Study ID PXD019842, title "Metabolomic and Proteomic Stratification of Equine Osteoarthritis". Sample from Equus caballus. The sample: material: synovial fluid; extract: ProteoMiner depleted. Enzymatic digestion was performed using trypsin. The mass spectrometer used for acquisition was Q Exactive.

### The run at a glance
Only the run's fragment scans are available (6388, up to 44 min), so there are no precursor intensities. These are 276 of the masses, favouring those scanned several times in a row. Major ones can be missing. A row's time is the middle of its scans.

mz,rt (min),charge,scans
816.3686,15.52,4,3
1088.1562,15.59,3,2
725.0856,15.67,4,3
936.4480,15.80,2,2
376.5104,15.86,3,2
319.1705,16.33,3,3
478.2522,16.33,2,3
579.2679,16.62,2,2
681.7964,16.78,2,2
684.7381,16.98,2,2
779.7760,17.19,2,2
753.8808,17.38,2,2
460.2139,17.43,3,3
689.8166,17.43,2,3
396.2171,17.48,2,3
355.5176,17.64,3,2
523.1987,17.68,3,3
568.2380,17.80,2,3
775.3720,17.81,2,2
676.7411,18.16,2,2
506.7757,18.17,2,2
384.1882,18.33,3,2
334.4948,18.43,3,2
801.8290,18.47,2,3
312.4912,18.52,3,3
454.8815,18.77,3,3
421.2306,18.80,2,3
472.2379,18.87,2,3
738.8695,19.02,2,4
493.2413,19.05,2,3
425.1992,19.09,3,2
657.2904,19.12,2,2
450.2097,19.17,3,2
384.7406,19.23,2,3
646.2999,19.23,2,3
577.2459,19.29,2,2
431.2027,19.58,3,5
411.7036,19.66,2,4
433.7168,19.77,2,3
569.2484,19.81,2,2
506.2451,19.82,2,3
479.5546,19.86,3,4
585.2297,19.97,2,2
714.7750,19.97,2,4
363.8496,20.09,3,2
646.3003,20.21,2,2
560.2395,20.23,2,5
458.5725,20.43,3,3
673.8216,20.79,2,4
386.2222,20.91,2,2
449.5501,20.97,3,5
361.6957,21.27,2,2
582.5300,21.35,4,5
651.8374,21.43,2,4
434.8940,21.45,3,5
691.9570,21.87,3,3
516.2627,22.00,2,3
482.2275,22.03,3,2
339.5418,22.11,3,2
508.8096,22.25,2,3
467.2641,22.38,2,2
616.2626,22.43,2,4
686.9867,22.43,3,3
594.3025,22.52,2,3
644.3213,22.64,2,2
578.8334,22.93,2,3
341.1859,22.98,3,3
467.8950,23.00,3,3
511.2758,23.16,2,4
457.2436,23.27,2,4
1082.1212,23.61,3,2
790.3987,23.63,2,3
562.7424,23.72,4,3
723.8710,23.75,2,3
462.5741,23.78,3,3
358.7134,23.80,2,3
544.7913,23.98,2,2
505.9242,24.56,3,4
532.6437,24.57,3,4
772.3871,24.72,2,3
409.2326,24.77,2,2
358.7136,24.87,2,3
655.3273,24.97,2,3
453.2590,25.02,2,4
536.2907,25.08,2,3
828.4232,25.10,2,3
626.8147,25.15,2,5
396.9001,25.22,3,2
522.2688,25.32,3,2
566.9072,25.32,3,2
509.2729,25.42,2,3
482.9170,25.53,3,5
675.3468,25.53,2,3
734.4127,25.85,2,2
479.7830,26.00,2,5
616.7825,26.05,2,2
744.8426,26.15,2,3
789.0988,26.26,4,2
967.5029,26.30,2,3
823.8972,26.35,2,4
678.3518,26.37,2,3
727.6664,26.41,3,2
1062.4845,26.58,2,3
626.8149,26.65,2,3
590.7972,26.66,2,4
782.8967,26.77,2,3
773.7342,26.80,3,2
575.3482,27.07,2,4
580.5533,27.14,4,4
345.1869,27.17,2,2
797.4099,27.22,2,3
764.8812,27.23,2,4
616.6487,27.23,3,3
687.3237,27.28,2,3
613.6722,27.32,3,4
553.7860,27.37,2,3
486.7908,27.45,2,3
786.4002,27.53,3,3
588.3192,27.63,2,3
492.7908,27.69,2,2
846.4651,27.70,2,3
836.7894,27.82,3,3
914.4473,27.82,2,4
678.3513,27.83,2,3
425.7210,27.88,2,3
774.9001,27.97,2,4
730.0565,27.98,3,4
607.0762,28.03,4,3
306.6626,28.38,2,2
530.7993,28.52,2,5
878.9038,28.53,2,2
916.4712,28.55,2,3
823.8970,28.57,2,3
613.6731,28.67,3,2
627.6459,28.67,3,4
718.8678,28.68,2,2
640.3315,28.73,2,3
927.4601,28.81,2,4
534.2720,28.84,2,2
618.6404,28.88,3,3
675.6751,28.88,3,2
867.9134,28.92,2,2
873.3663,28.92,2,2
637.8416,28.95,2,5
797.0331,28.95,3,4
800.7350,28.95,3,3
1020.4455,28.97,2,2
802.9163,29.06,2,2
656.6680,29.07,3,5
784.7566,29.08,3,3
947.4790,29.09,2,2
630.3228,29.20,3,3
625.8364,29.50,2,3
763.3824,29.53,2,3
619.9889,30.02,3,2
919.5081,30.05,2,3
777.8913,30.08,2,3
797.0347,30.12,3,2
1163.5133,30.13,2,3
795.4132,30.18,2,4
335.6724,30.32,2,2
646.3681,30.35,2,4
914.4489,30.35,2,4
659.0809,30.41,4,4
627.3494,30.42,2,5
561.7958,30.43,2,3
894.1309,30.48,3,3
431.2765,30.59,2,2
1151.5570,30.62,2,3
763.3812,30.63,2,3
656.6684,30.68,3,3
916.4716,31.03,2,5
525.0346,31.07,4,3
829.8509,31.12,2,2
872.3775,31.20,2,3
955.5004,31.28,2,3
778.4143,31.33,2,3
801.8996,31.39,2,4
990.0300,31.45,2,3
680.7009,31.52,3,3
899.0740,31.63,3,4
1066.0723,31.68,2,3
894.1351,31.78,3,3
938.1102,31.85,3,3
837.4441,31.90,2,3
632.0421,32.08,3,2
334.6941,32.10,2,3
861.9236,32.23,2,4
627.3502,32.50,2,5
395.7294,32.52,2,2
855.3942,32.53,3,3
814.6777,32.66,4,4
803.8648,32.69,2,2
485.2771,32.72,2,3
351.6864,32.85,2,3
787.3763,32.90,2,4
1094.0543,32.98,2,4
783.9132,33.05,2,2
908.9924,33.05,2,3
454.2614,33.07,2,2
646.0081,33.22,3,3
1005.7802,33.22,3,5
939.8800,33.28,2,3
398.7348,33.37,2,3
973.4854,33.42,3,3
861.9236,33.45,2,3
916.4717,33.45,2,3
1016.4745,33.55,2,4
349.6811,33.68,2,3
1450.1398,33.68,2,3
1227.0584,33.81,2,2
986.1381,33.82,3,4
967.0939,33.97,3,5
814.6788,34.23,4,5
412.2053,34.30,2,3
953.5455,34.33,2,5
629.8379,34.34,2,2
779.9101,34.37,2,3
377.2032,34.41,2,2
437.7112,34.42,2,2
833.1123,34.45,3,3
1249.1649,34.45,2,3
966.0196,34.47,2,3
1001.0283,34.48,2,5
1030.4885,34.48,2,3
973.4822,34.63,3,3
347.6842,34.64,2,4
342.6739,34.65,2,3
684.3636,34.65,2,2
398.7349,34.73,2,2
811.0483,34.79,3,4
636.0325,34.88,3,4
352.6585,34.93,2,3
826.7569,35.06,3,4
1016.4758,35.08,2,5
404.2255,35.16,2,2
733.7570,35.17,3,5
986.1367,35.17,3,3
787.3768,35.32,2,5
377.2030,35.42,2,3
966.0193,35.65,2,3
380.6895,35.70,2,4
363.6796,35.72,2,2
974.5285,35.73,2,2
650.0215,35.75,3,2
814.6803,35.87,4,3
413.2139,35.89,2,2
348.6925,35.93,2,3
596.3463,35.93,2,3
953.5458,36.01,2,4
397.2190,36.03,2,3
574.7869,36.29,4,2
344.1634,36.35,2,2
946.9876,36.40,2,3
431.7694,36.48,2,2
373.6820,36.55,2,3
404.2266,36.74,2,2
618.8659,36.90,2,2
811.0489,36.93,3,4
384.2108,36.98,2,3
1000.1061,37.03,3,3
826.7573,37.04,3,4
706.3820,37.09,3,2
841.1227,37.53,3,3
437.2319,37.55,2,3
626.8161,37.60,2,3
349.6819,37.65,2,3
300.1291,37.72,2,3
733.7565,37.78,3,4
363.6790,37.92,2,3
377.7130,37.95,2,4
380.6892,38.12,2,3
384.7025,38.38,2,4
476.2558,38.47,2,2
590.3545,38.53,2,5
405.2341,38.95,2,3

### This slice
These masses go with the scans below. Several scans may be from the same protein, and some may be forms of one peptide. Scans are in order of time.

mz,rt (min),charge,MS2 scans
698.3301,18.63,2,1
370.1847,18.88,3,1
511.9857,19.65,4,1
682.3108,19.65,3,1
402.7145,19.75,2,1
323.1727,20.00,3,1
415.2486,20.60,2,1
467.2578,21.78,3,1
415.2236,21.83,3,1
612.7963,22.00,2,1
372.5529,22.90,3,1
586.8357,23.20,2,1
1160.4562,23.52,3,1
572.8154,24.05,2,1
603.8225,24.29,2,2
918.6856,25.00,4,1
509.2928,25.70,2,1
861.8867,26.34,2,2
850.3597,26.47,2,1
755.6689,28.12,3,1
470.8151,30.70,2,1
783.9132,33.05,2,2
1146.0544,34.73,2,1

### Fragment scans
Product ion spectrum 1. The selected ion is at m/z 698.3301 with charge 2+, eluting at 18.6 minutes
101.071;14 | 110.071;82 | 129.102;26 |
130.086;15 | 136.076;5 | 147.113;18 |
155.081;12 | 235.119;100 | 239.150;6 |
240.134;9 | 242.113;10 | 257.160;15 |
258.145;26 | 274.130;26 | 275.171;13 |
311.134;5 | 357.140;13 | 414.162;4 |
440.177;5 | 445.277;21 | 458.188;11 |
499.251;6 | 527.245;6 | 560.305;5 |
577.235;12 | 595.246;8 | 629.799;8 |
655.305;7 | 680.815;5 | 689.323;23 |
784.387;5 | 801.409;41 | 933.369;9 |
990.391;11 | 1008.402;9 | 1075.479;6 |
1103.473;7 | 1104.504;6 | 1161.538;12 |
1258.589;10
Assignments: 147.113 (y1), 275.171 (y2), 445.277 (y4), 560.305 (y5), 801.409 (y8), 1161.538 (y12), 1258.589 (y13), 629.799 (y13++), 235.119 (b2), 595.246 (b6), 1008.402 (b11), 129.102 (y1-H2O), 130.086 (y1-NH3), 257.160 (y2-H2O), 258.145 (y2-NH3), 784.387 (y8-NH3), 274.130 (b3-H2O), 577.235 (b6-H2O), 933.369 (b10-H2O), 990.391 (b11-H2O), 1103.473 (b12-H2O), 689.323 (p-H2O++), 155.081 (int. PG), 242.113 (int. PGS), 357.140 (int. PGSD), 414.162 (int. PGSDG), 458.188 (int. PGSSE), 527.245 (int. PGSDGL), 101.071 (imm(Q)), 110.071 (imm(H))
What it could be:
1. HPGSSEPGSDGLQK	99%

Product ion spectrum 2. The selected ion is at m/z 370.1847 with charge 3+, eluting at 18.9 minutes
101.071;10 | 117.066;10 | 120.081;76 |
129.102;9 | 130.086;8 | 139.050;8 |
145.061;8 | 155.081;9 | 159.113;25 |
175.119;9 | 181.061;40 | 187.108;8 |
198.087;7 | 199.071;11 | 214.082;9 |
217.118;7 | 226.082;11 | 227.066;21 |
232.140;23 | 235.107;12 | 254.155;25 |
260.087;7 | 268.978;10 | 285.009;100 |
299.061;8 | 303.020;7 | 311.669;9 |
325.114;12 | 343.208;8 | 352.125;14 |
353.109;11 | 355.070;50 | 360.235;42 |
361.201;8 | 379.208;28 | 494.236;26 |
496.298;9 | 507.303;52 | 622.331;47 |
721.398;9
Assignments: 360.235 (y3), 507.303 (y4), 254.155 (y4++), 622.331 (y5), 311.669 (y5++), 721.398 (y6), 361.201 (y6++), 129.102 (y1-H2O), 130.086 (y1-NH3), 343.208 (y3-NH3), 226.082 (b2-H2O), 227.066 (b2-NH3), 101.071 (a1), 117.066 (int. GS-CO), 145.061 (int. GS), 159.113 (int. SV-CO), 187.108 (int. SV), 260.087 (int. DGS), 120.081 (imm(F))
What it could be:
1. QDGSVDFGRK	90%

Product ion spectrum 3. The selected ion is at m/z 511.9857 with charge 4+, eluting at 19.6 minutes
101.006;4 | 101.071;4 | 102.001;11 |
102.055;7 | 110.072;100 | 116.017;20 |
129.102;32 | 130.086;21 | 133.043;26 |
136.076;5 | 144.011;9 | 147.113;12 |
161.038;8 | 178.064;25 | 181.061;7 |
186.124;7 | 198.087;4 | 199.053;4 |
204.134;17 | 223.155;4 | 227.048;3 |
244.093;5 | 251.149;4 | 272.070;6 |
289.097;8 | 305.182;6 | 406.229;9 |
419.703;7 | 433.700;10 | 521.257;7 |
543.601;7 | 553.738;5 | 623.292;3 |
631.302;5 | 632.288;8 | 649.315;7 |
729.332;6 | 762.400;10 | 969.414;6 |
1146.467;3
Assignments: 147.113 (y1), 204.134 (y2), 305.182 (y3), 406.229 (y4), 521.257 (y5), 649.315 (y6), 762.400 (y7), 289.097 (b2), 1146.467 (b9), 129.102 (y1-H2O), 130.086 (y1-NH3), 186.124 (y2-H2O), 631.302 (y6-H2O), 632.288 (y6-NH3), 272.070 (b2-NH3), 133.043 (a1), 223.155 (int. HI-CO), 244.093 (int. QD), 251.149 (int. HI), 729.332 (int. PC(cam)RDTV), 101.071 (imm(Q)), 102.055 (imm(E)), 110.072 (imm(H))
What it could be:
1. C(cam)QEPC(cam)RDTVHIQDTTGK	99%

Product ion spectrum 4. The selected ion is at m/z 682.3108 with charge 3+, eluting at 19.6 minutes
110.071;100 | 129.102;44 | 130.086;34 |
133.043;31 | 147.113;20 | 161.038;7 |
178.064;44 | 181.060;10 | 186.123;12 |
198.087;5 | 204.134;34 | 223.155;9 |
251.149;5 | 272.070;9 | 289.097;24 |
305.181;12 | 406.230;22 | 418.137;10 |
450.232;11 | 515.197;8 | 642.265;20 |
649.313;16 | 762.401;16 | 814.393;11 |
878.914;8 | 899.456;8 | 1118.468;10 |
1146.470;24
The same neutral mass as scan 3, at another charge and at about the same time. Shared peaks include that scan's b2, b9, y1, y2, y3, y4, y6 and y7.
Assignments: 147.113 (y1), 204.134 (y2), 305.181 (y3), 406.230 (y4), 649.313 (y6), 762.401 (y7), 899.456 (y8), 450.232 (y8++), 814.393 (y14++), 878.914 (y15++), 289.097 (b2), 418.137 (b3), 515.197 (b4), 1146.470 (b9), 642.265 (b10++), 129.102 (y1-H2O), 130.086 (y1-NH3), 186.123 (y2-H2O), 272.070 (b2-NH3), 133.043 (a1), 1118.468 (a9), 223.155 (int. HI-CO), 251.149 (int. HI), 110.071 (imm(H))
What it could be:
1. C(cam)QEPC(cam)RDTVHIQDTTGK	99%

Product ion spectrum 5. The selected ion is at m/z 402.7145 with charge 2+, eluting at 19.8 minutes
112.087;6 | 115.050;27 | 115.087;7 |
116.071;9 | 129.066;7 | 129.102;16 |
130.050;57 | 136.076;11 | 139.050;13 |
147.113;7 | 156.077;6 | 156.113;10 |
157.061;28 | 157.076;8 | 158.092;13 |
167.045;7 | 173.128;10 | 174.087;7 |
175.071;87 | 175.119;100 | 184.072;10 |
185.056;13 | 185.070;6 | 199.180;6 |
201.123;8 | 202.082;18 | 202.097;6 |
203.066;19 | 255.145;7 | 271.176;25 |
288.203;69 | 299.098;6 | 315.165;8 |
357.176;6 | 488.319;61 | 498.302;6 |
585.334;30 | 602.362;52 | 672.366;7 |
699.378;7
Assignments: 175.119 (y1), 288.203 (y2), 488.319 (y4), 602.362 (y5), 203.066 (b2), 158.092 (y1-NH3), 271.176 (y2-NH3), 585.334 (y5-NH3), 672.366 (y6-NH3), 185.056 (b2-H2O), 299.098 (b3-H2O), 175.071 (a2), 173.128 (int. SL-CO), 174.087 (int. SN-CO), 184.072 (int. SN-H2O), 201.123 (int. SL), 202.082 (int. SN), 315.165 (int. NSL), 112.087 (imm(R-NH3))
What it could be:
1. DSNSLIR	98%

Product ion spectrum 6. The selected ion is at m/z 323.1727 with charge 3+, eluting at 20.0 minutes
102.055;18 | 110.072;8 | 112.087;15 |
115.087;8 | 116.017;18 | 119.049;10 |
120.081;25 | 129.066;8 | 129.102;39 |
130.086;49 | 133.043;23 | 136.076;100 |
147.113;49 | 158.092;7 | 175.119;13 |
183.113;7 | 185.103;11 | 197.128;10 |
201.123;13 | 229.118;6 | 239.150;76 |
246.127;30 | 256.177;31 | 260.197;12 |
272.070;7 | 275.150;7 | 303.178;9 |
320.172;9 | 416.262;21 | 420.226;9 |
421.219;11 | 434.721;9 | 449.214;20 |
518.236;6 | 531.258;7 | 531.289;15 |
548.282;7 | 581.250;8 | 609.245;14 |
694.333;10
Assignments: 147.113 (y1), 260.197 (y2), 420.226 (y3), 434.721 (y6++), 256.177 (b2), 548.282 (b4), 129.102 (y1-H2O), 130.086 (y1-NH3), 239.150 (b2-NH3), 120.081 (b2-NH3++), 531.258 (b4-NH3), 320.172 (int. RY), 449.214 (int. RYE), 609.245 (int. RYEC(cam)), 102.055 (imm(E)), 112.087 (imm(R-NH3)), 133.043 (imm(C(cam))), 136.076 (imm(Y))
What it could be:
1. VRYEC(cam)IK	90%

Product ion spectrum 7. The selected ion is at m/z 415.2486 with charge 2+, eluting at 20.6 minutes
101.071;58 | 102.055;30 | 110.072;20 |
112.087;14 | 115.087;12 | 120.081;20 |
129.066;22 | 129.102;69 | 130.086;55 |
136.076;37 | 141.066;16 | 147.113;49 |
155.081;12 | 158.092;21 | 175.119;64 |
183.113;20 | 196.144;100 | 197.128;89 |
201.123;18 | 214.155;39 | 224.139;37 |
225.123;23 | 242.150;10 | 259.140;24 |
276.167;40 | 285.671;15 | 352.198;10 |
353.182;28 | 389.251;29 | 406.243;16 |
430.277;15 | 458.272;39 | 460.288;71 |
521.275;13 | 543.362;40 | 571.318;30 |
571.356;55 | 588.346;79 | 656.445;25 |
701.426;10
Assignments: 175.119 (y1), 276.167 (y2), 389.251 (y3), 460.288 (y4), 588.346 (y5), 701.426 (y6), 242.150 (b2), 158.092 (y1-NH3), 259.140 (y2-NH3), 571.318 (y5-NH3), 285.671 (y5-H2O++), 224.139 (b2-H2O), 225.123 (b2-NH3), 352.198 (b3-H2O), 353.182 (b3-NH3), 101.071 (a1), 214.155 (a2), 406.243 (p-H2O++), 112.087 (imm(R-NH3))
What it could be:
1. QLQALTR	99%

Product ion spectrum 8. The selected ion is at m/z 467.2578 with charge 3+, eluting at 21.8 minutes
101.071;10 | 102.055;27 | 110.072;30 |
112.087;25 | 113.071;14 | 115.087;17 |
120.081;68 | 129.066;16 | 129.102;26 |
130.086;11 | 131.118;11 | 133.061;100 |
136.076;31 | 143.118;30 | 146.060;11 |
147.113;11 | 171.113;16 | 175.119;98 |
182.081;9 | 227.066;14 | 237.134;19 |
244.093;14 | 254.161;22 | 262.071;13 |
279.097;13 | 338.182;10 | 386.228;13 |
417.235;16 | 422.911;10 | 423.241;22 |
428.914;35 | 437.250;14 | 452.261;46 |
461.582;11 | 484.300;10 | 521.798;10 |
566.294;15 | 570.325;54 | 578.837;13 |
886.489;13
Assignments: 175.119 (y1), 452.261 (y8++), 578.837 (y10++), 386.228 (y10+++), 428.914 (y11+++), 244.093 (b2), 484.300 (y4-NH3), 886.489 (y8-NH3), 521.798 (y9-NH3++), 570.325 (y10-NH3++), 227.066 (b2-NH3), 461.582 (p-NH3+++), 101.071 (imm(Q)), 112.087 (imm(R-NH3)), 120.081 (imm(F))
What it could be:
1. DQPRPAFSAVRR	90%

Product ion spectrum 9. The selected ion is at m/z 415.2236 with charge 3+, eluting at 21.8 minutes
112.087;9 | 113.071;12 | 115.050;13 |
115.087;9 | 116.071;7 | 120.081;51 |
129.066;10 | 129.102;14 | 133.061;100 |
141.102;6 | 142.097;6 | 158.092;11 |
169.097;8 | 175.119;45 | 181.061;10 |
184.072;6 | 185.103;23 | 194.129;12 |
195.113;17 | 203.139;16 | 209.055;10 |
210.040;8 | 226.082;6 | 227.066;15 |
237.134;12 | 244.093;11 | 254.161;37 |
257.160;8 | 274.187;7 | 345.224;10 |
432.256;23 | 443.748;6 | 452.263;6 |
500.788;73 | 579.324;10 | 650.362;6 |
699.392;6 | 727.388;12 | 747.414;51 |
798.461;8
Relative to scan 8, this peptide measures about 156.10 Da lighter. Shared peaks include scan 8's b2 and y1. Shifted by that mass, divided by the ion's charge: that scan's y10++ to 500.788 (y9++ here).
Assignments: 175.119 (y1), 274.187 (y2), 345.224 (y3), 432.256 (y4), 579.324 (y5), 650.362 (y6), 747.414 (y7), 452.263 (y8++), 500.788 (y9++), 244.093 (b2), 158.092 (y1-NH3), 257.160 (y2-NH3), 443.748 (y8-NH3++), 226.082 (b2-H2O), 227.066 (b2-NH3), 141.102 (int. PA-CO), 169.097 (int. PA), 254.161 (int. PR), 112.087 (imm(R-NH3)), 120.081 (imm(F))
What it could be:
1. DQPRPAFSAVR	99%

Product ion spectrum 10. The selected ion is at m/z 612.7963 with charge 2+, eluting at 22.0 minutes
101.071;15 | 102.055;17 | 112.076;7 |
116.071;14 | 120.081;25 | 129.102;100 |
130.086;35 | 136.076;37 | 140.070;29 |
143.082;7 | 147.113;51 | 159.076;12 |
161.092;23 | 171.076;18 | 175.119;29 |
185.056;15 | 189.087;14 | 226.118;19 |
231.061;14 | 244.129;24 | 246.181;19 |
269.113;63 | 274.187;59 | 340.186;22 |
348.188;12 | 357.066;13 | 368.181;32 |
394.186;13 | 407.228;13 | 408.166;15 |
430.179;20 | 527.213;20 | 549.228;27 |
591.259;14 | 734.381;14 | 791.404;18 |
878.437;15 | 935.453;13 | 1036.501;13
Assignments: 175.119 (y1), 274.187 (y2), 734.381 (y6), 791.404 (y7), 878.437 (y8), 935.453 (y9), 1036.501 (y10), 189.087 (b2), 171.076 (b2-H2O), 161.092 (a2), 120.081 (imm(F))
What it could be:
1. TSTGSGPFTDVR	99%

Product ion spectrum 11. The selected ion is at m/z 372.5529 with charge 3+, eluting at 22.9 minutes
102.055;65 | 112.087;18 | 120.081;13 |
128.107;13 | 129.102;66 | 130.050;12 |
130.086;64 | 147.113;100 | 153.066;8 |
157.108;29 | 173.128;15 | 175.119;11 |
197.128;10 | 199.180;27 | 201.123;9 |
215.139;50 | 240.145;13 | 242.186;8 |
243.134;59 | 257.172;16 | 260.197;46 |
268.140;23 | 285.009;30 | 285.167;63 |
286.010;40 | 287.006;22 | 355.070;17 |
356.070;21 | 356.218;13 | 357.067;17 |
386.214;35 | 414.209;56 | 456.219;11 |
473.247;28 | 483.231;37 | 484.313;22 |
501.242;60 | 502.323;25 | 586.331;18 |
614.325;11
Assignments: 147.113 (y1), 260.197 (y2), 502.323 (y4), 285.167 (b2), 414.209 (b3), 501.242 (b4), 614.325 (b5), 129.102 (y1-H2O), 130.086 (y1-NH3), 242.186 (y2-H2O), 484.313 (y4-H2O), 268.140 (b2-NH3), 483.231 (b4-H2O), 257.172 (a2), 386.214 (a3), 473.247 (a4), 586.331 (a5), 173.128 (int. SL-CO), 201.123 (int. SL), 215.139 (int. LE-CO), 243.134 (int. LE), 356.218 (int. LEL), 102.055 (imm(E)), 112.087 (imm(R-NH3))
What it could be:
1. RQESLELIK	99%

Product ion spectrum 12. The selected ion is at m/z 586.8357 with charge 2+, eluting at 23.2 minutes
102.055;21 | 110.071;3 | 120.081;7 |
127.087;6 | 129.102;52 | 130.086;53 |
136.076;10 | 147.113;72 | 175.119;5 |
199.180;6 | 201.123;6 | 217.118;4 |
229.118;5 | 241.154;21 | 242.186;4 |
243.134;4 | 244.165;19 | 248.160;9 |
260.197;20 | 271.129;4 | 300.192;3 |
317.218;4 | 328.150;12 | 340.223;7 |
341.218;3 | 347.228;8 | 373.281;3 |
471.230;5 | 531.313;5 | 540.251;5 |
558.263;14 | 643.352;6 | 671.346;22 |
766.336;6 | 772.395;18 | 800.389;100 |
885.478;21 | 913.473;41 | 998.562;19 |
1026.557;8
Compared with scan 11, the neutral mass is about 57.02 Da heavier. Recurring here: that scan's y1 and y2. Moved by the same mass: that scan's b3 to 471.230, b4 to 558.263, b5 to 671.346.
Assignments: 147.113 (y1), 260.197 (y2), 373.281 (y3), 471.230 (b3), 558.263 (b4), 671.346 (b5), 800.389 (b6), 913.473 (b7), 1026.557 (b8), 129.102 (y1-H2O), 130.086 (y1-NH3), 242.186 (y2-H2O), 540.251 (b4-H2O), 643.352 (a5), 772.395 (a6), 885.478 (a7), 998.562 (a8), 201.123 (int. SL), 243.134 (int. LE), 102.055 (imm(E))
What it could be:
1. (cam)-RQESLELIK	65%
2. none of these	35%

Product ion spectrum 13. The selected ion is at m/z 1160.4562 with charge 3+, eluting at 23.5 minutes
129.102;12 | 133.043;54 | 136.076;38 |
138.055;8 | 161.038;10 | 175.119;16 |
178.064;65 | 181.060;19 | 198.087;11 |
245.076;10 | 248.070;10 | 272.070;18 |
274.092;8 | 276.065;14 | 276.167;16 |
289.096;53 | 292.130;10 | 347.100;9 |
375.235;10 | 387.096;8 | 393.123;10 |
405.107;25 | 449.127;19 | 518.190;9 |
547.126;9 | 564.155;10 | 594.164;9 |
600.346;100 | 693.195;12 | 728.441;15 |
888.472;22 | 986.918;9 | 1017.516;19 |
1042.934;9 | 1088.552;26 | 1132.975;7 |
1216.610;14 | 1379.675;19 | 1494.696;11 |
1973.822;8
Assignments: 175.119 (y1), 276.167 (y2), 375.235 (y3), 600.346 (y5), 728.441 (y6), 888.472 (y7), 1017.516 (y8), 1088.552 (y9), 1216.610 (y10), 1379.675 (y11), 1494.696 (y12), 986.918 (y16++), 289.096 (b2), 449.127 (b3), 564.155 (b4), 693.195 (b5), 272.070 (b2-NH3), 547.126 (b4-NH3), 133.043 (a1), 245.076 (int. DE), 248.070 (int. C(cam)S), 276.065 (int. C(cam)D), 292.130 (int. YQ), 347.100 (int. C(cam)AD), 387.096 (int. C(cam)DE-H2O), 405.107 (int. C(cam)DE), 518.190 (int. C(cam)DEL), 136.076 (imm(Y))
What it could be:
1. C(cam)QC(cam)DELC(cam)SYYQSC(cam)C(cam)ADYQAEC(cam)KPQVTR	99%

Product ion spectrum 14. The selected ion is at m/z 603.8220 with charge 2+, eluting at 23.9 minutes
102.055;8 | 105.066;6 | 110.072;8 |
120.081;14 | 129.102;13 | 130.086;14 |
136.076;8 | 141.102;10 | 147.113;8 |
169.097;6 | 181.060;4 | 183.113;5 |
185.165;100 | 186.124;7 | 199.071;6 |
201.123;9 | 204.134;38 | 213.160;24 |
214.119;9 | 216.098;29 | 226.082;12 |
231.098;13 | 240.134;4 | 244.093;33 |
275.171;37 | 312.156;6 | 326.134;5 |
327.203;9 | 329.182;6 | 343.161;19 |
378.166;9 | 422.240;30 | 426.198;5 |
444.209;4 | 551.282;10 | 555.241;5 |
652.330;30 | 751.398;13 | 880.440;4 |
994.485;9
Assignments: 551.282 (y5), 751.398 (y7), 880.440 (y8), 327.203 (b3), 102.055 (imm(E))
What it could be:
1. KTPEISSTTSR	90%

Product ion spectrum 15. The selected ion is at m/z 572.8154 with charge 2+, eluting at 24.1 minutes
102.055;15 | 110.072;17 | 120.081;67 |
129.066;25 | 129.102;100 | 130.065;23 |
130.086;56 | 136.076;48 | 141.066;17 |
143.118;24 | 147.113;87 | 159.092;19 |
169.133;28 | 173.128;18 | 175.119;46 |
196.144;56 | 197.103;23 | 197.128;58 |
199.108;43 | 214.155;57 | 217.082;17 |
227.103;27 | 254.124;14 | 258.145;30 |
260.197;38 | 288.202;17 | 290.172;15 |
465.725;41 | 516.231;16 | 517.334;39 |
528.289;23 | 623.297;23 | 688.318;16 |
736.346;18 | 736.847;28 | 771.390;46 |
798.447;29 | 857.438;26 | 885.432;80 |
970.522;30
Assignments: 147.113 (y1), 260.197 (y2), 528.289 (b5), 771.390 (b7), 885.432 (b8), 129.102 (y1-H2O), 130.086 (y1-NH3), 254.124 (b2-NH3), 857.438 (a8), 258.145 (int. VTG), 159.092 (imm(W))
What it could be:
1. (cam)-GRVTGWGNLK	30%
2. none of these	70%

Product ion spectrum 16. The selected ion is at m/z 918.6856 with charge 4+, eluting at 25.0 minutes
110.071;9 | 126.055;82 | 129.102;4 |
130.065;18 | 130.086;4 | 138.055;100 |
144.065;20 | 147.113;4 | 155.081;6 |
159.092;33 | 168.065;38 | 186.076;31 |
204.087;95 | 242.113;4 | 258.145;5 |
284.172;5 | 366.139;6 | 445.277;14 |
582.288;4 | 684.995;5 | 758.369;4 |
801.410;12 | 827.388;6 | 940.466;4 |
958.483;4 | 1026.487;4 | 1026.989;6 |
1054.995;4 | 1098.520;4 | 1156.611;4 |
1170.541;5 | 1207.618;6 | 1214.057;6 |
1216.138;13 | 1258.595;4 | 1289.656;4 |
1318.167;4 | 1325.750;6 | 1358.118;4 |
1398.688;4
Compared with scan 1, the neutral mass is about 2276.07 Da heavier. Shared peaks include that scan's y1, y4, y8 and y13.
Assignments: 147.113 (y1), 445.277 (y4), 801.410 (y8), 1258.595 (y13), 1026.487 (y21++), 1054.995 (y22++), 1098.520 (y23++), 1170.541 (y25++), 1214.057 (y26++), 155.081 (b2), 242.113 (b3), 758.369 (b9), 958.483 (b11), 129.102 (y1-H2O), 130.086 (y1-NH3), 258.145 (y2-NH3), 582.288 (b7-H2O), 827.388 (b10-H2O), 940.466 (b11-H2O), 110.071 (imm(H)), 159.092 (imm(W)), 1026.989 (y21++ isotope)
What it could be:
1. PGSSGTLSASIWTSGSSGPGSASTRHPGSSEPGSDGLQK	90%

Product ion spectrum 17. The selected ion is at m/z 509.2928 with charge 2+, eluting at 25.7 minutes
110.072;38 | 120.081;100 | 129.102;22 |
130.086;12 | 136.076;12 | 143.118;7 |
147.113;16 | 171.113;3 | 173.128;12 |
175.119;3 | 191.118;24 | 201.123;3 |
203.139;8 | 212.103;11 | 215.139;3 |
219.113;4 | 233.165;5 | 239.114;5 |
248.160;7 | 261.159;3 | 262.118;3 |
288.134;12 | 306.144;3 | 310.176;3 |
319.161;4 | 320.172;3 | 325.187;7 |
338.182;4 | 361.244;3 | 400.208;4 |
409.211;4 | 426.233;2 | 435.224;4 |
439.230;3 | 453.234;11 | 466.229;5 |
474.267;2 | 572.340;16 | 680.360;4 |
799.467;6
Assignments: 147.113 (y1), 248.160 (y2), 361.244 (y3), 572.340 (y5), 799.467 (y8), 219.113 (b2), 129.102 (y1-H2O), 130.086 (y1-NH3), 191.118 (a2), 143.118 (int. GI-CO), 171.113 (int. GI), 212.103 (int. PN), 215.139 (int. LT), 262.118 (int. FGG), 325.187 (int. IPN), 426.233 (int. PNLT), 120.081 (imm(F))
What it could be:
1. AFGGIPNLTK	99%
Likely also present: SLHTLFGDK (2+), giving 201.123 (b2), 319.161 (y3), 338.182 (b3), 439.230 (b4), 466.229 (y4), 680.360 (y6)

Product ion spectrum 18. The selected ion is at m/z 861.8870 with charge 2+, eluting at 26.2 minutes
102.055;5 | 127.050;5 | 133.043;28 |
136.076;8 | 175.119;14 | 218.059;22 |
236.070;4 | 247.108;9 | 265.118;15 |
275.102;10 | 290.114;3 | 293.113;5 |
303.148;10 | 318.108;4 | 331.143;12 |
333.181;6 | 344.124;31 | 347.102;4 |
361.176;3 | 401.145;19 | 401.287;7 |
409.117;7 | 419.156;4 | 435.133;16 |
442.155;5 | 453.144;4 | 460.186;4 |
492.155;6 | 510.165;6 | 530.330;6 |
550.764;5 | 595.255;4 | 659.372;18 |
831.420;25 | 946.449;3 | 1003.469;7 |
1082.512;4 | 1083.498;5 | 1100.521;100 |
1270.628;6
Assignments: 175.119 (y1), 401.287 (y3), 530.330 (y4), 659.372 (y5), 831.420 (y7), 946.449 (y8), 1003.469 (y9), 1100.521 (y10), 550.764 (y10++), 1270.628 (y12), 293.113 (b2), 453.144 (b3), 510.165 (b4), 1082.512 (y10-H2O), 1083.498 (y10-NH3), 275.102 (b2-H2O), 435.133 (b3-H2O), 492.155 (b4-H2O), 102.055 (a1), 265.118 (a2), 218.059 (int. C(cam)G), 331.143 (int. C(cam)GI), 442.155 (int. PGDGD), 133.043 (imm(C(cam))), 136.076 (imm(Y))
What it could be:
1. EYC(cam)GIPGDGDEELLR	99%

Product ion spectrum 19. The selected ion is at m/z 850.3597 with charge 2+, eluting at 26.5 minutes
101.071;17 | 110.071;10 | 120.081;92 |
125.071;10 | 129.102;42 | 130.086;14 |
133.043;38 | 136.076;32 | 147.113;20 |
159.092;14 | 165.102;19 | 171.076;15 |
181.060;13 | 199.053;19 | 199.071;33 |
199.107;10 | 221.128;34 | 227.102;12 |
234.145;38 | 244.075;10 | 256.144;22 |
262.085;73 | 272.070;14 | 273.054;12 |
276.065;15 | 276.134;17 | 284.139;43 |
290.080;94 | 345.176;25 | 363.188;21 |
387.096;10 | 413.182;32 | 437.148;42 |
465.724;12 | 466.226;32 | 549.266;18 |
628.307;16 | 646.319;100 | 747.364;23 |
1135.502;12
Assignments: 147.113 (y1), 234.145 (y2), 363.188 (y3), 549.266 (y4), 646.319 (y5), 747.364 (y6), 1135.502 (y9), 290.080 (b2), 437.148 (b3), 129.102 (y1-H2O), 130.086 (y1-NH3), 345.176 (y3-H2O), 628.307 (y5-H2O), 272.070 (b2-H2O), 133.043 (a1), 262.085 (a2), 199.107 (int. TP), 256.144 (int. PW-CO), 276.065 (int. C(cam)D), 276.134 (int. FQ), 284.139 (int. PW), 413.182 (int. PWE), 101.071 (imm(Q)), 120.081 (imm(F)), 159.092 (imm(W))
What it could be:
1. C(cam)EFQC(cam)DITPWESK	99%

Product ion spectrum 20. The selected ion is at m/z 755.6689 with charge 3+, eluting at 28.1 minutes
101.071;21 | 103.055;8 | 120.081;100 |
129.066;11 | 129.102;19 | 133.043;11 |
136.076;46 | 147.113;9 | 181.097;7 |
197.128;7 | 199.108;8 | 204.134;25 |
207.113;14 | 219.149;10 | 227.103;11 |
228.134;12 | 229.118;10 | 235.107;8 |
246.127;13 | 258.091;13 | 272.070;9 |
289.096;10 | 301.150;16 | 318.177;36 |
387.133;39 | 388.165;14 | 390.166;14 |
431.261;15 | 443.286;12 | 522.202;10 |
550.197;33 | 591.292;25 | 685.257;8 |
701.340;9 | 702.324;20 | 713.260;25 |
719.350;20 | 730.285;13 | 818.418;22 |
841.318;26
Assignments: 147.113 (y1), 204.134 (y2), 318.177 (y3), 431.261 (y4), 591.292 (y5), 719.350 (y6), 818.418 (y7), 258.091 (b2), 387.133 (b3), 550.197 (b4), 713.260 (b5), 841.318 (b6), 129.102 (y1-H2O), 301.150 (y3-NH3), 702.324 (y6-NH3), 133.043 (a1), 522.202 (a4), 199.108 (int. PE-CO), 207.113 (int. SF-CO), 227.103 (int. PE), 228.134 (int. VQ), 229.118 (int. LD), 235.107 (int. SF), 289.096 (int. QC(cam)), 388.165 (int. VQC(cam)), 390.166 (int. PEY), 101.071 (imm(Q)), 120.081 (imm(F)), 136.076 (imm(Y))
What it could be:
1. C(cam)PEYYQLDGSSFVQC(cam)INGK	99%

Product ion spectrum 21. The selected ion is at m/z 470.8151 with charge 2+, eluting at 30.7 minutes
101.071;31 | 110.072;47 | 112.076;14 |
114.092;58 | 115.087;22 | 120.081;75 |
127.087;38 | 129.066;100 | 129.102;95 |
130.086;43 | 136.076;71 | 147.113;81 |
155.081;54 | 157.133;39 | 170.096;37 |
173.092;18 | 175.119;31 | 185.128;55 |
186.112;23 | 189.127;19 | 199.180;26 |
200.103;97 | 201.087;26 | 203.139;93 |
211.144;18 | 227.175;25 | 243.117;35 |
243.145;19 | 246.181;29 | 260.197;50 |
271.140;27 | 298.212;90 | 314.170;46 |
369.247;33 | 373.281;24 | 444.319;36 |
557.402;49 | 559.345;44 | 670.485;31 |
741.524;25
Assignments: 147.113 (y1), 260.197 (y2), 373.281 (y3), 444.319 (y4), 557.402 (y5), 670.485 (y6), 741.524 (y7), 129.066 (b2), 200.103 (b3), 271.140 (b4), 129.102 (y1-H2O), 130.086 (y1-NH3), 101.071 (a2), 243.145 (a4), 298.212 (int. ALL), 369.247 (int. AALL)
What it could be:
1. AGAALLAILK	99%

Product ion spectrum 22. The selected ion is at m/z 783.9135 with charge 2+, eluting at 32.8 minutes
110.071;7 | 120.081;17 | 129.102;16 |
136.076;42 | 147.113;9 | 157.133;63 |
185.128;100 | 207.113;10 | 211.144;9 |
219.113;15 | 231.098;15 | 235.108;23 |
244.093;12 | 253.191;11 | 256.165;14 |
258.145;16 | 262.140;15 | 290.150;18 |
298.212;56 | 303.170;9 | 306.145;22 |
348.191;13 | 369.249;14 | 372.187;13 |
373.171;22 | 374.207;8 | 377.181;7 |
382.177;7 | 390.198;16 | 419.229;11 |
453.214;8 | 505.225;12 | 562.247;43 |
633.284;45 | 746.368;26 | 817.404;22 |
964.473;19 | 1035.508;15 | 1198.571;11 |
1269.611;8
Assignments: 147.113 (y1), 262.140 (y2), 390.198 (y3), 505.225 (y4), 562.247 (y5), 633.284 (y6), 746.368 (y7), 817.404 (y8), 964.473 (y9), 1035.508 (y10), 1198.571 (y11), 1269.611 (y12), 185.128 (b2), 298.212 (b3), 369.249 (b4), 129.102 (y1-H2O), 372.187 (y3-H2O), 373.171 (y3-NH3), 157.133 (a2), 207.113 (int. AY-CO), 219.113 (int. AF), 235.108 (int. AY), 244.093 (int. DQ), 256.165 (int. ALA), 290.150 (int. AFA), 306.145 (int. AYA), 348.191 (int. LAY), 382.177 (int. YAF), 419.229 (int. LAYA), 453.214 (int. AYAF), 120.081 (imm(F)), 136.076 (imm(Y))
What it could be:
1. ALLAYAFALAGDQDK	99%

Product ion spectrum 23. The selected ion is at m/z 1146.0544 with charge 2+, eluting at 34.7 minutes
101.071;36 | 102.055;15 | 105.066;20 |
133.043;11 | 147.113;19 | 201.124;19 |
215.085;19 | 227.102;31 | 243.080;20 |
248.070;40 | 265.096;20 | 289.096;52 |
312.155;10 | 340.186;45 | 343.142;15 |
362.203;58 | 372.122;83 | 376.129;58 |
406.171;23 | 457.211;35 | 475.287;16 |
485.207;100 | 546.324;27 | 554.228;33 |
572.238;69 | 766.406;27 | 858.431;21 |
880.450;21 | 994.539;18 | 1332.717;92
Assignments: no assignments
What it could be: unassigned

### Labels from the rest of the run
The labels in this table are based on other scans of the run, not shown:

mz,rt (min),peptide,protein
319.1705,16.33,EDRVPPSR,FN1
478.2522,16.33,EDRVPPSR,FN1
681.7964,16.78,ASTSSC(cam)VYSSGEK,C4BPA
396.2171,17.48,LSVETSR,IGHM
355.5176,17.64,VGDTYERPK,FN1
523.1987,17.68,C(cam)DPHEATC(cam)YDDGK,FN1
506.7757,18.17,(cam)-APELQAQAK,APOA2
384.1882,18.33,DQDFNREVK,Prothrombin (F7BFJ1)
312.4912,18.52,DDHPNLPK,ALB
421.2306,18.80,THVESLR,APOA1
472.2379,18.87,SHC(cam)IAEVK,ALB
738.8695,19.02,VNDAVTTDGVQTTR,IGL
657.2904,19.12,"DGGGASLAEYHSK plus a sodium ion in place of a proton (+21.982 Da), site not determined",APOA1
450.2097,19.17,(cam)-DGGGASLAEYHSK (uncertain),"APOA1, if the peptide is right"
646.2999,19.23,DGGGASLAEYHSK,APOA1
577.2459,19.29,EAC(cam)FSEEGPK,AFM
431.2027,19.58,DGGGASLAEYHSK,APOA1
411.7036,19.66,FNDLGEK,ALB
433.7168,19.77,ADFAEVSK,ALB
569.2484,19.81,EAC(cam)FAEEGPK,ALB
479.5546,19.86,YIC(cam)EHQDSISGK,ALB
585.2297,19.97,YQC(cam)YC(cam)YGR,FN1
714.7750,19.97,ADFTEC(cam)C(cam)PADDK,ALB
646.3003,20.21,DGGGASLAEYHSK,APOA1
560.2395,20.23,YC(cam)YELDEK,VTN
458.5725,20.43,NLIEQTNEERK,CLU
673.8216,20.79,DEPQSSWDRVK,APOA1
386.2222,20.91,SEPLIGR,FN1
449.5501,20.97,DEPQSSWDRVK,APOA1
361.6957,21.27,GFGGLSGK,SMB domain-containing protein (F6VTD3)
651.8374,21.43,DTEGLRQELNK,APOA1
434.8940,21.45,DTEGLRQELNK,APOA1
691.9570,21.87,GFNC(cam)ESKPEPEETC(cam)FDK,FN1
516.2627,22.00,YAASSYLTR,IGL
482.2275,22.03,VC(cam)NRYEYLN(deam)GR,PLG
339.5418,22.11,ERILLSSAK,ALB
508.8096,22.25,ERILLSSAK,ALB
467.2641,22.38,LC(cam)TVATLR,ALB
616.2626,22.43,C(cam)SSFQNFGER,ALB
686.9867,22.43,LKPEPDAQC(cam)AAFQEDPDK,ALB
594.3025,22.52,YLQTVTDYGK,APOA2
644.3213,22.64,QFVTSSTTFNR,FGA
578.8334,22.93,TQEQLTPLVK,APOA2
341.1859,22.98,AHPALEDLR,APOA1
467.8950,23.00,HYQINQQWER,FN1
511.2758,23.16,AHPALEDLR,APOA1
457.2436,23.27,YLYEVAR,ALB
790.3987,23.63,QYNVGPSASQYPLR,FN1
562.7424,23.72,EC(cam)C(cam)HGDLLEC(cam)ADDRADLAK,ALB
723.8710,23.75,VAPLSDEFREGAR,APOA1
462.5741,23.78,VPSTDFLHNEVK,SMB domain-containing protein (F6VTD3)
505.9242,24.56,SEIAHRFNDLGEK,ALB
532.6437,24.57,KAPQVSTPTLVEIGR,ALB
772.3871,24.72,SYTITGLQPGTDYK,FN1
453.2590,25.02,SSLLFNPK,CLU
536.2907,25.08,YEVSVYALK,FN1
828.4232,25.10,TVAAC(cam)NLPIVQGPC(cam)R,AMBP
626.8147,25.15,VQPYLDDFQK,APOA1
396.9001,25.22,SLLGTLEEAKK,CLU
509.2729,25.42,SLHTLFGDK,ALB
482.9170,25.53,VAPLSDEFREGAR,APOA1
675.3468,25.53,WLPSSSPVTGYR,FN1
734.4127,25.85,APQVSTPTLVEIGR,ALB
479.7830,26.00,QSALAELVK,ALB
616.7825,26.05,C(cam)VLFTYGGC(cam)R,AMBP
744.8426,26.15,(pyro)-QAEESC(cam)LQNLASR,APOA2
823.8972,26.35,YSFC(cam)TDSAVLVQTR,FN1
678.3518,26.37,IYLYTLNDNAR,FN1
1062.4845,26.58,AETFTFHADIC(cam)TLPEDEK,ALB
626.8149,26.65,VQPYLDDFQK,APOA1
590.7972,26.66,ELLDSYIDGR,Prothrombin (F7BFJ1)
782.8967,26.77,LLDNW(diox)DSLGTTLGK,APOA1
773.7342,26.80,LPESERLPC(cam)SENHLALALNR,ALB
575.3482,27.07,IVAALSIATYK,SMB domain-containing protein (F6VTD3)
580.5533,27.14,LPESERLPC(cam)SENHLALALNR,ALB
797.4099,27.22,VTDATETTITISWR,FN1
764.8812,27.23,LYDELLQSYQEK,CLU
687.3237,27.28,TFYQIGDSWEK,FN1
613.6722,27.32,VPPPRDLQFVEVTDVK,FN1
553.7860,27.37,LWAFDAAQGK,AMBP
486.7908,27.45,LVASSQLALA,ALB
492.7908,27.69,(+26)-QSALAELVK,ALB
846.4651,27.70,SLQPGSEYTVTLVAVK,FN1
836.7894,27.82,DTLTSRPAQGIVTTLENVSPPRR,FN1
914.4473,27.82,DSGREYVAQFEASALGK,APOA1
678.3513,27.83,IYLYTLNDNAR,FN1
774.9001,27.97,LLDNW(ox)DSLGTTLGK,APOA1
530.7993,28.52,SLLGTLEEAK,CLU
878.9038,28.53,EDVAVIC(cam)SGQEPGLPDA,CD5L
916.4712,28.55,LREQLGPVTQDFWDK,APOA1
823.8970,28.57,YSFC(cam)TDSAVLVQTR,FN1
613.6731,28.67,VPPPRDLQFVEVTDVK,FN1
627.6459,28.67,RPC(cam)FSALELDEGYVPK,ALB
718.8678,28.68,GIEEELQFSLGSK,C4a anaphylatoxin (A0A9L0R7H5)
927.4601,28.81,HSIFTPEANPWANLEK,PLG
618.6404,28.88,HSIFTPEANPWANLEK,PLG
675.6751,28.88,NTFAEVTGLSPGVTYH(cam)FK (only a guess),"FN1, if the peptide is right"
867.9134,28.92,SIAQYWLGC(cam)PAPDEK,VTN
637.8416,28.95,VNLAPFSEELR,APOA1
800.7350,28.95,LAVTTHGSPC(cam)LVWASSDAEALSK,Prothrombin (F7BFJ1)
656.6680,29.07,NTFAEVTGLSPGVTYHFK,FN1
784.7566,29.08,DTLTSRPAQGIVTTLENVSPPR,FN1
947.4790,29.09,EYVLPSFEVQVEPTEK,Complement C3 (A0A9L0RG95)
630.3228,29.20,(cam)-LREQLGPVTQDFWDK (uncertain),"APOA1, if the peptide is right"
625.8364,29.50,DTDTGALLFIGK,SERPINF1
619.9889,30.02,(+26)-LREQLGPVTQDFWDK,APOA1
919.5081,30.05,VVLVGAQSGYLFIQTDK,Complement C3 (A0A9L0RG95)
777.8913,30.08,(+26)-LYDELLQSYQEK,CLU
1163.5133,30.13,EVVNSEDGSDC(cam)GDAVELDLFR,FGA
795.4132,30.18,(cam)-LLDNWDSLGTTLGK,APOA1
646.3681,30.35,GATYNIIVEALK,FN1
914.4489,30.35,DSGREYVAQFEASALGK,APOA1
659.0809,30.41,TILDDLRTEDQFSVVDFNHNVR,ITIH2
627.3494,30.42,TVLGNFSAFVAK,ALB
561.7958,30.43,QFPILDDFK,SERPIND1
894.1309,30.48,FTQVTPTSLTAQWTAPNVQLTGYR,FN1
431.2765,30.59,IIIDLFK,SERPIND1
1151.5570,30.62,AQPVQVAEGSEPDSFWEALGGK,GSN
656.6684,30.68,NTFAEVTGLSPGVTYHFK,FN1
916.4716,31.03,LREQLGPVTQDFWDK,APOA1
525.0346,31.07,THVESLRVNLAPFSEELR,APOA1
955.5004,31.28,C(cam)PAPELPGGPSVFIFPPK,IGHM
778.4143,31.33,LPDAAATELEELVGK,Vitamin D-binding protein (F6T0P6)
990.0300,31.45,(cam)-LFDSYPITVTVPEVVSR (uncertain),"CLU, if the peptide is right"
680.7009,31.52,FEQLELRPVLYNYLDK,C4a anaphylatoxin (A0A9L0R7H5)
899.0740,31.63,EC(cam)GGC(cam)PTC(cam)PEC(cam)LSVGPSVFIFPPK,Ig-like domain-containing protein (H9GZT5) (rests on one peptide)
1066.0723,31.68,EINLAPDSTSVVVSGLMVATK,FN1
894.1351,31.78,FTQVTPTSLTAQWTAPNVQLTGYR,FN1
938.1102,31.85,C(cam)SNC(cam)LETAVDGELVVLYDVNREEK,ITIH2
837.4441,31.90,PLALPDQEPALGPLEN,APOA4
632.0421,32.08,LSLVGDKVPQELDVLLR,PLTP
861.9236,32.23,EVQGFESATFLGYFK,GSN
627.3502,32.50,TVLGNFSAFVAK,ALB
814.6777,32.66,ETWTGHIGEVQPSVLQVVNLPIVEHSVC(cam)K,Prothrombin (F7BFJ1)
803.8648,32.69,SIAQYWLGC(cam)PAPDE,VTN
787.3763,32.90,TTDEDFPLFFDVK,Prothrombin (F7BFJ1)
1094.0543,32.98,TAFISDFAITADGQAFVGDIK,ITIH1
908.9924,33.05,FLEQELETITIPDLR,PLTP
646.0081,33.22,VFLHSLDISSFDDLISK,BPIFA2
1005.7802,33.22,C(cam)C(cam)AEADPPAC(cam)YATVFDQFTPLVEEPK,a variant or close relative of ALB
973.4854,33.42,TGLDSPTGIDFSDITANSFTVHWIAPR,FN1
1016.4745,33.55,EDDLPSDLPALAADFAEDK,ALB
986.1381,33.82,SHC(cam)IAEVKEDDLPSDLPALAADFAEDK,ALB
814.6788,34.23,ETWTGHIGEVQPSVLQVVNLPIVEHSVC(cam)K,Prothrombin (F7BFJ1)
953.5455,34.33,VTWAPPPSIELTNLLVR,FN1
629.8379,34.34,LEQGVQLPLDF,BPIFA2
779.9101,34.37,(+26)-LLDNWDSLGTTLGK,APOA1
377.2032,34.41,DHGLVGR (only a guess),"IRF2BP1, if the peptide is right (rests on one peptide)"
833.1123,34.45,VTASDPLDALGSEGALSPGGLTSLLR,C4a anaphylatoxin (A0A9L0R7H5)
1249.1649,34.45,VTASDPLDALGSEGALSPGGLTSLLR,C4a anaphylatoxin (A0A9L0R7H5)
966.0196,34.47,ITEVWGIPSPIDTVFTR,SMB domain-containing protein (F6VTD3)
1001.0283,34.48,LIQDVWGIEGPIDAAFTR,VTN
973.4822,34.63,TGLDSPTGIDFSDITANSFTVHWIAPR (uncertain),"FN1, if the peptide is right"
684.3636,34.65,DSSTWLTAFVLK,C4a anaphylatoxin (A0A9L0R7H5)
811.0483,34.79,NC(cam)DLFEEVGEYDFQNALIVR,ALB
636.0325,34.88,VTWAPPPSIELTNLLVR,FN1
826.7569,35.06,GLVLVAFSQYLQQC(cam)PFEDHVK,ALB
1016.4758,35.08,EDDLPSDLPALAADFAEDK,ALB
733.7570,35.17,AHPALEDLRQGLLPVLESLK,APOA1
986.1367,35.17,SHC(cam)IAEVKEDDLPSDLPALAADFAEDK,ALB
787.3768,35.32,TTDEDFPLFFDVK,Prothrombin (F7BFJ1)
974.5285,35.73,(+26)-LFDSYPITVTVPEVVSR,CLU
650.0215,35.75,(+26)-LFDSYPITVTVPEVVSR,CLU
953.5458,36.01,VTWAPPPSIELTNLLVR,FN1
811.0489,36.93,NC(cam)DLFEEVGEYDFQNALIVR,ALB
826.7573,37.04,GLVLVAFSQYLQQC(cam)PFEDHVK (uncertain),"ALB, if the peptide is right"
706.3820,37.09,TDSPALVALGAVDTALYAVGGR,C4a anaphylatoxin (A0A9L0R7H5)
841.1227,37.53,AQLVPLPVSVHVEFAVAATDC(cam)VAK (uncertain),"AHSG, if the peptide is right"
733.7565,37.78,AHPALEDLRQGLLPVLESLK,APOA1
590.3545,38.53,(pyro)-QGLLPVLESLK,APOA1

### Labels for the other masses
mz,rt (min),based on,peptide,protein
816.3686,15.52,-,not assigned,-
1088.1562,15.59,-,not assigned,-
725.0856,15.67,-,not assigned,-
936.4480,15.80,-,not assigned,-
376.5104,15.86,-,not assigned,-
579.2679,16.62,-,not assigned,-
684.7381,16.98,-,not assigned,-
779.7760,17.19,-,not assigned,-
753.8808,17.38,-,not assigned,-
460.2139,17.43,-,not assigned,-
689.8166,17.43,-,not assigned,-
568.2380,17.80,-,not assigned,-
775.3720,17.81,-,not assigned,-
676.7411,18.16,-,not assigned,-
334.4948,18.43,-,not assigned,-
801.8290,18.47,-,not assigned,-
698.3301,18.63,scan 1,HPGSSEPGSDGLQK,FGA
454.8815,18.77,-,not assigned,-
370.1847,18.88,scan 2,QDGSVDFGRK,FGB
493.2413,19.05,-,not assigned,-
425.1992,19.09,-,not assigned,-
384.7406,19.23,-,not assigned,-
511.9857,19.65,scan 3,C(cam)QEPC(cam)RDTVHIQDTTGK,FGG
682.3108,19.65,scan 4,C(cam)QEPC(cam)RDTVHIQDTTGK,FGG
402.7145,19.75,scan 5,DSNSLIR,FGA
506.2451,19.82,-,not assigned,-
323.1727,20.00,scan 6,VRYEC(cam)IK,-
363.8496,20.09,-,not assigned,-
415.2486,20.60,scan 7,QLQALTR,ECM1
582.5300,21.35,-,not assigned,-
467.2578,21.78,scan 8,DQPRPAFSAVRR,C1QA
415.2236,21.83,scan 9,DQPRPAFSAVR,C1QA
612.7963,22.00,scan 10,TSTGSGPFTDVR,FN1
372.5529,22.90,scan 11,RQESLELIK,Complement C3 (A0A9L0RG95)
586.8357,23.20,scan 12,(cam)-RQESLELIK (uncertain),"Complement C3 (A0A9L0RG95), if the peptide is right"
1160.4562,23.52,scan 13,C(cam)QC(cam)DELC(cam)SYYQSC(cam)C(cam)ADYQAEC(cam)KPQVTR,VTN
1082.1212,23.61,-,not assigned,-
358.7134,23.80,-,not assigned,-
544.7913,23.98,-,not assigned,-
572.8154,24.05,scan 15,(cam)-GRVTGWGNLK (only a guess),"Prothrombin (F7BFJ1), if the peptide is right"
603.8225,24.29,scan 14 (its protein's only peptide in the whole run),KTPEISSTTSR,PPIP5K2 (rests on one peptide)
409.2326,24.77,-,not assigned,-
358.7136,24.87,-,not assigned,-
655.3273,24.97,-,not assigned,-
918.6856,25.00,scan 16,PGSSGTLSASIWTSGSSGPGSASTRHPGSSEPGSDGLQK,FGA
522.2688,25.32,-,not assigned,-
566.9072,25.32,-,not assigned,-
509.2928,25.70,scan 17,AFGGIPNLTK,CPN2
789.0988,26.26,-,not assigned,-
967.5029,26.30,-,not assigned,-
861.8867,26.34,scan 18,EYC(cam)GIPGDGDEELLR,AMBP
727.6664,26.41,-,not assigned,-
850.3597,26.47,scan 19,C(cam)EFQC(cam)DITPWESK,ITGBL1
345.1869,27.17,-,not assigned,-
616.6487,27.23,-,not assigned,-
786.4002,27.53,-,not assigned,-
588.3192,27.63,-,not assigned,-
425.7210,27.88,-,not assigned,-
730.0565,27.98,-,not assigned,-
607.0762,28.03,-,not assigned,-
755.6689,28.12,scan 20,C(cam)PEYYQLDGSSFVQC(cam)INGK,CFH
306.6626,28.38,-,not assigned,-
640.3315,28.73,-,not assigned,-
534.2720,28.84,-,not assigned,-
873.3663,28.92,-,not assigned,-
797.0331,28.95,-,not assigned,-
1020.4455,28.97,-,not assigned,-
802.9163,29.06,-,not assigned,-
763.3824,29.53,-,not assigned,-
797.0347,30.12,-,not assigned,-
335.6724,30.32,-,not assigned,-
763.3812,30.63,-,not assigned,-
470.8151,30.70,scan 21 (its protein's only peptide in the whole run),AGAALLAILK,TCN2 (rests on one peptide)
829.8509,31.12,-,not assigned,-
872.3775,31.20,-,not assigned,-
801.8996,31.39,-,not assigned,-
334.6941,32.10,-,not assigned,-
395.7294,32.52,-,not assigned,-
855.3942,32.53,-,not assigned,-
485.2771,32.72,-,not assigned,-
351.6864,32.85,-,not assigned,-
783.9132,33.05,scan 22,ALLAYAFALAGDQDK,A2M
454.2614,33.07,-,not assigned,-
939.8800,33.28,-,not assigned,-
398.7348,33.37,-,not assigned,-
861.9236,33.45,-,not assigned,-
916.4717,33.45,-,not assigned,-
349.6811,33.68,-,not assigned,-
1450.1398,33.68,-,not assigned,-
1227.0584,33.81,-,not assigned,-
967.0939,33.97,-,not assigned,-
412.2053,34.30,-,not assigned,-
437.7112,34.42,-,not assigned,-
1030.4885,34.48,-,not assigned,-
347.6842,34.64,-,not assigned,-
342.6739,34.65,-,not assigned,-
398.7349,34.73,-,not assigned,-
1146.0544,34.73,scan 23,not assigned,-
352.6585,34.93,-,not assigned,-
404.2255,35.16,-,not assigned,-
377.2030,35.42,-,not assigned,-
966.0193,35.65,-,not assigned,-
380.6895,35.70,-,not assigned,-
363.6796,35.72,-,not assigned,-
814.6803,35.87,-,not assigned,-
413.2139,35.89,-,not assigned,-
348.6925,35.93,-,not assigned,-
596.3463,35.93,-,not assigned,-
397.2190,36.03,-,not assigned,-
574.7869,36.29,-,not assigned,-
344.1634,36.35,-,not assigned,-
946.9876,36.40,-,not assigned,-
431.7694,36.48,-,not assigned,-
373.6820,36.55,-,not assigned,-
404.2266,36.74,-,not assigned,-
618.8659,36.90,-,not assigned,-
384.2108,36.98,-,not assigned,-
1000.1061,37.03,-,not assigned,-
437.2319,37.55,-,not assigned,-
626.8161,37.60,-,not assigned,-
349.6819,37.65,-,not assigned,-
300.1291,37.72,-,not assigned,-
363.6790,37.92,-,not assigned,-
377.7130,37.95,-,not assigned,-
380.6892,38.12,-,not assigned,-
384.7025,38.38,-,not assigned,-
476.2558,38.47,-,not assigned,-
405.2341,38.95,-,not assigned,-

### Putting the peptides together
- Scans 1, 5 and 16: 3 peptides of Fibrinogen alpha chain (FGA, A0A3Q2HTG2). These scans cover residues 98-104 and 426-464 of its 733 residues.
- Scans 8 and 9: 2 peptides of Complement C1q subcomponent subunit A (C1QA, A0A9L0RPF6). These scans cover residues 186-197 of its 318 residues.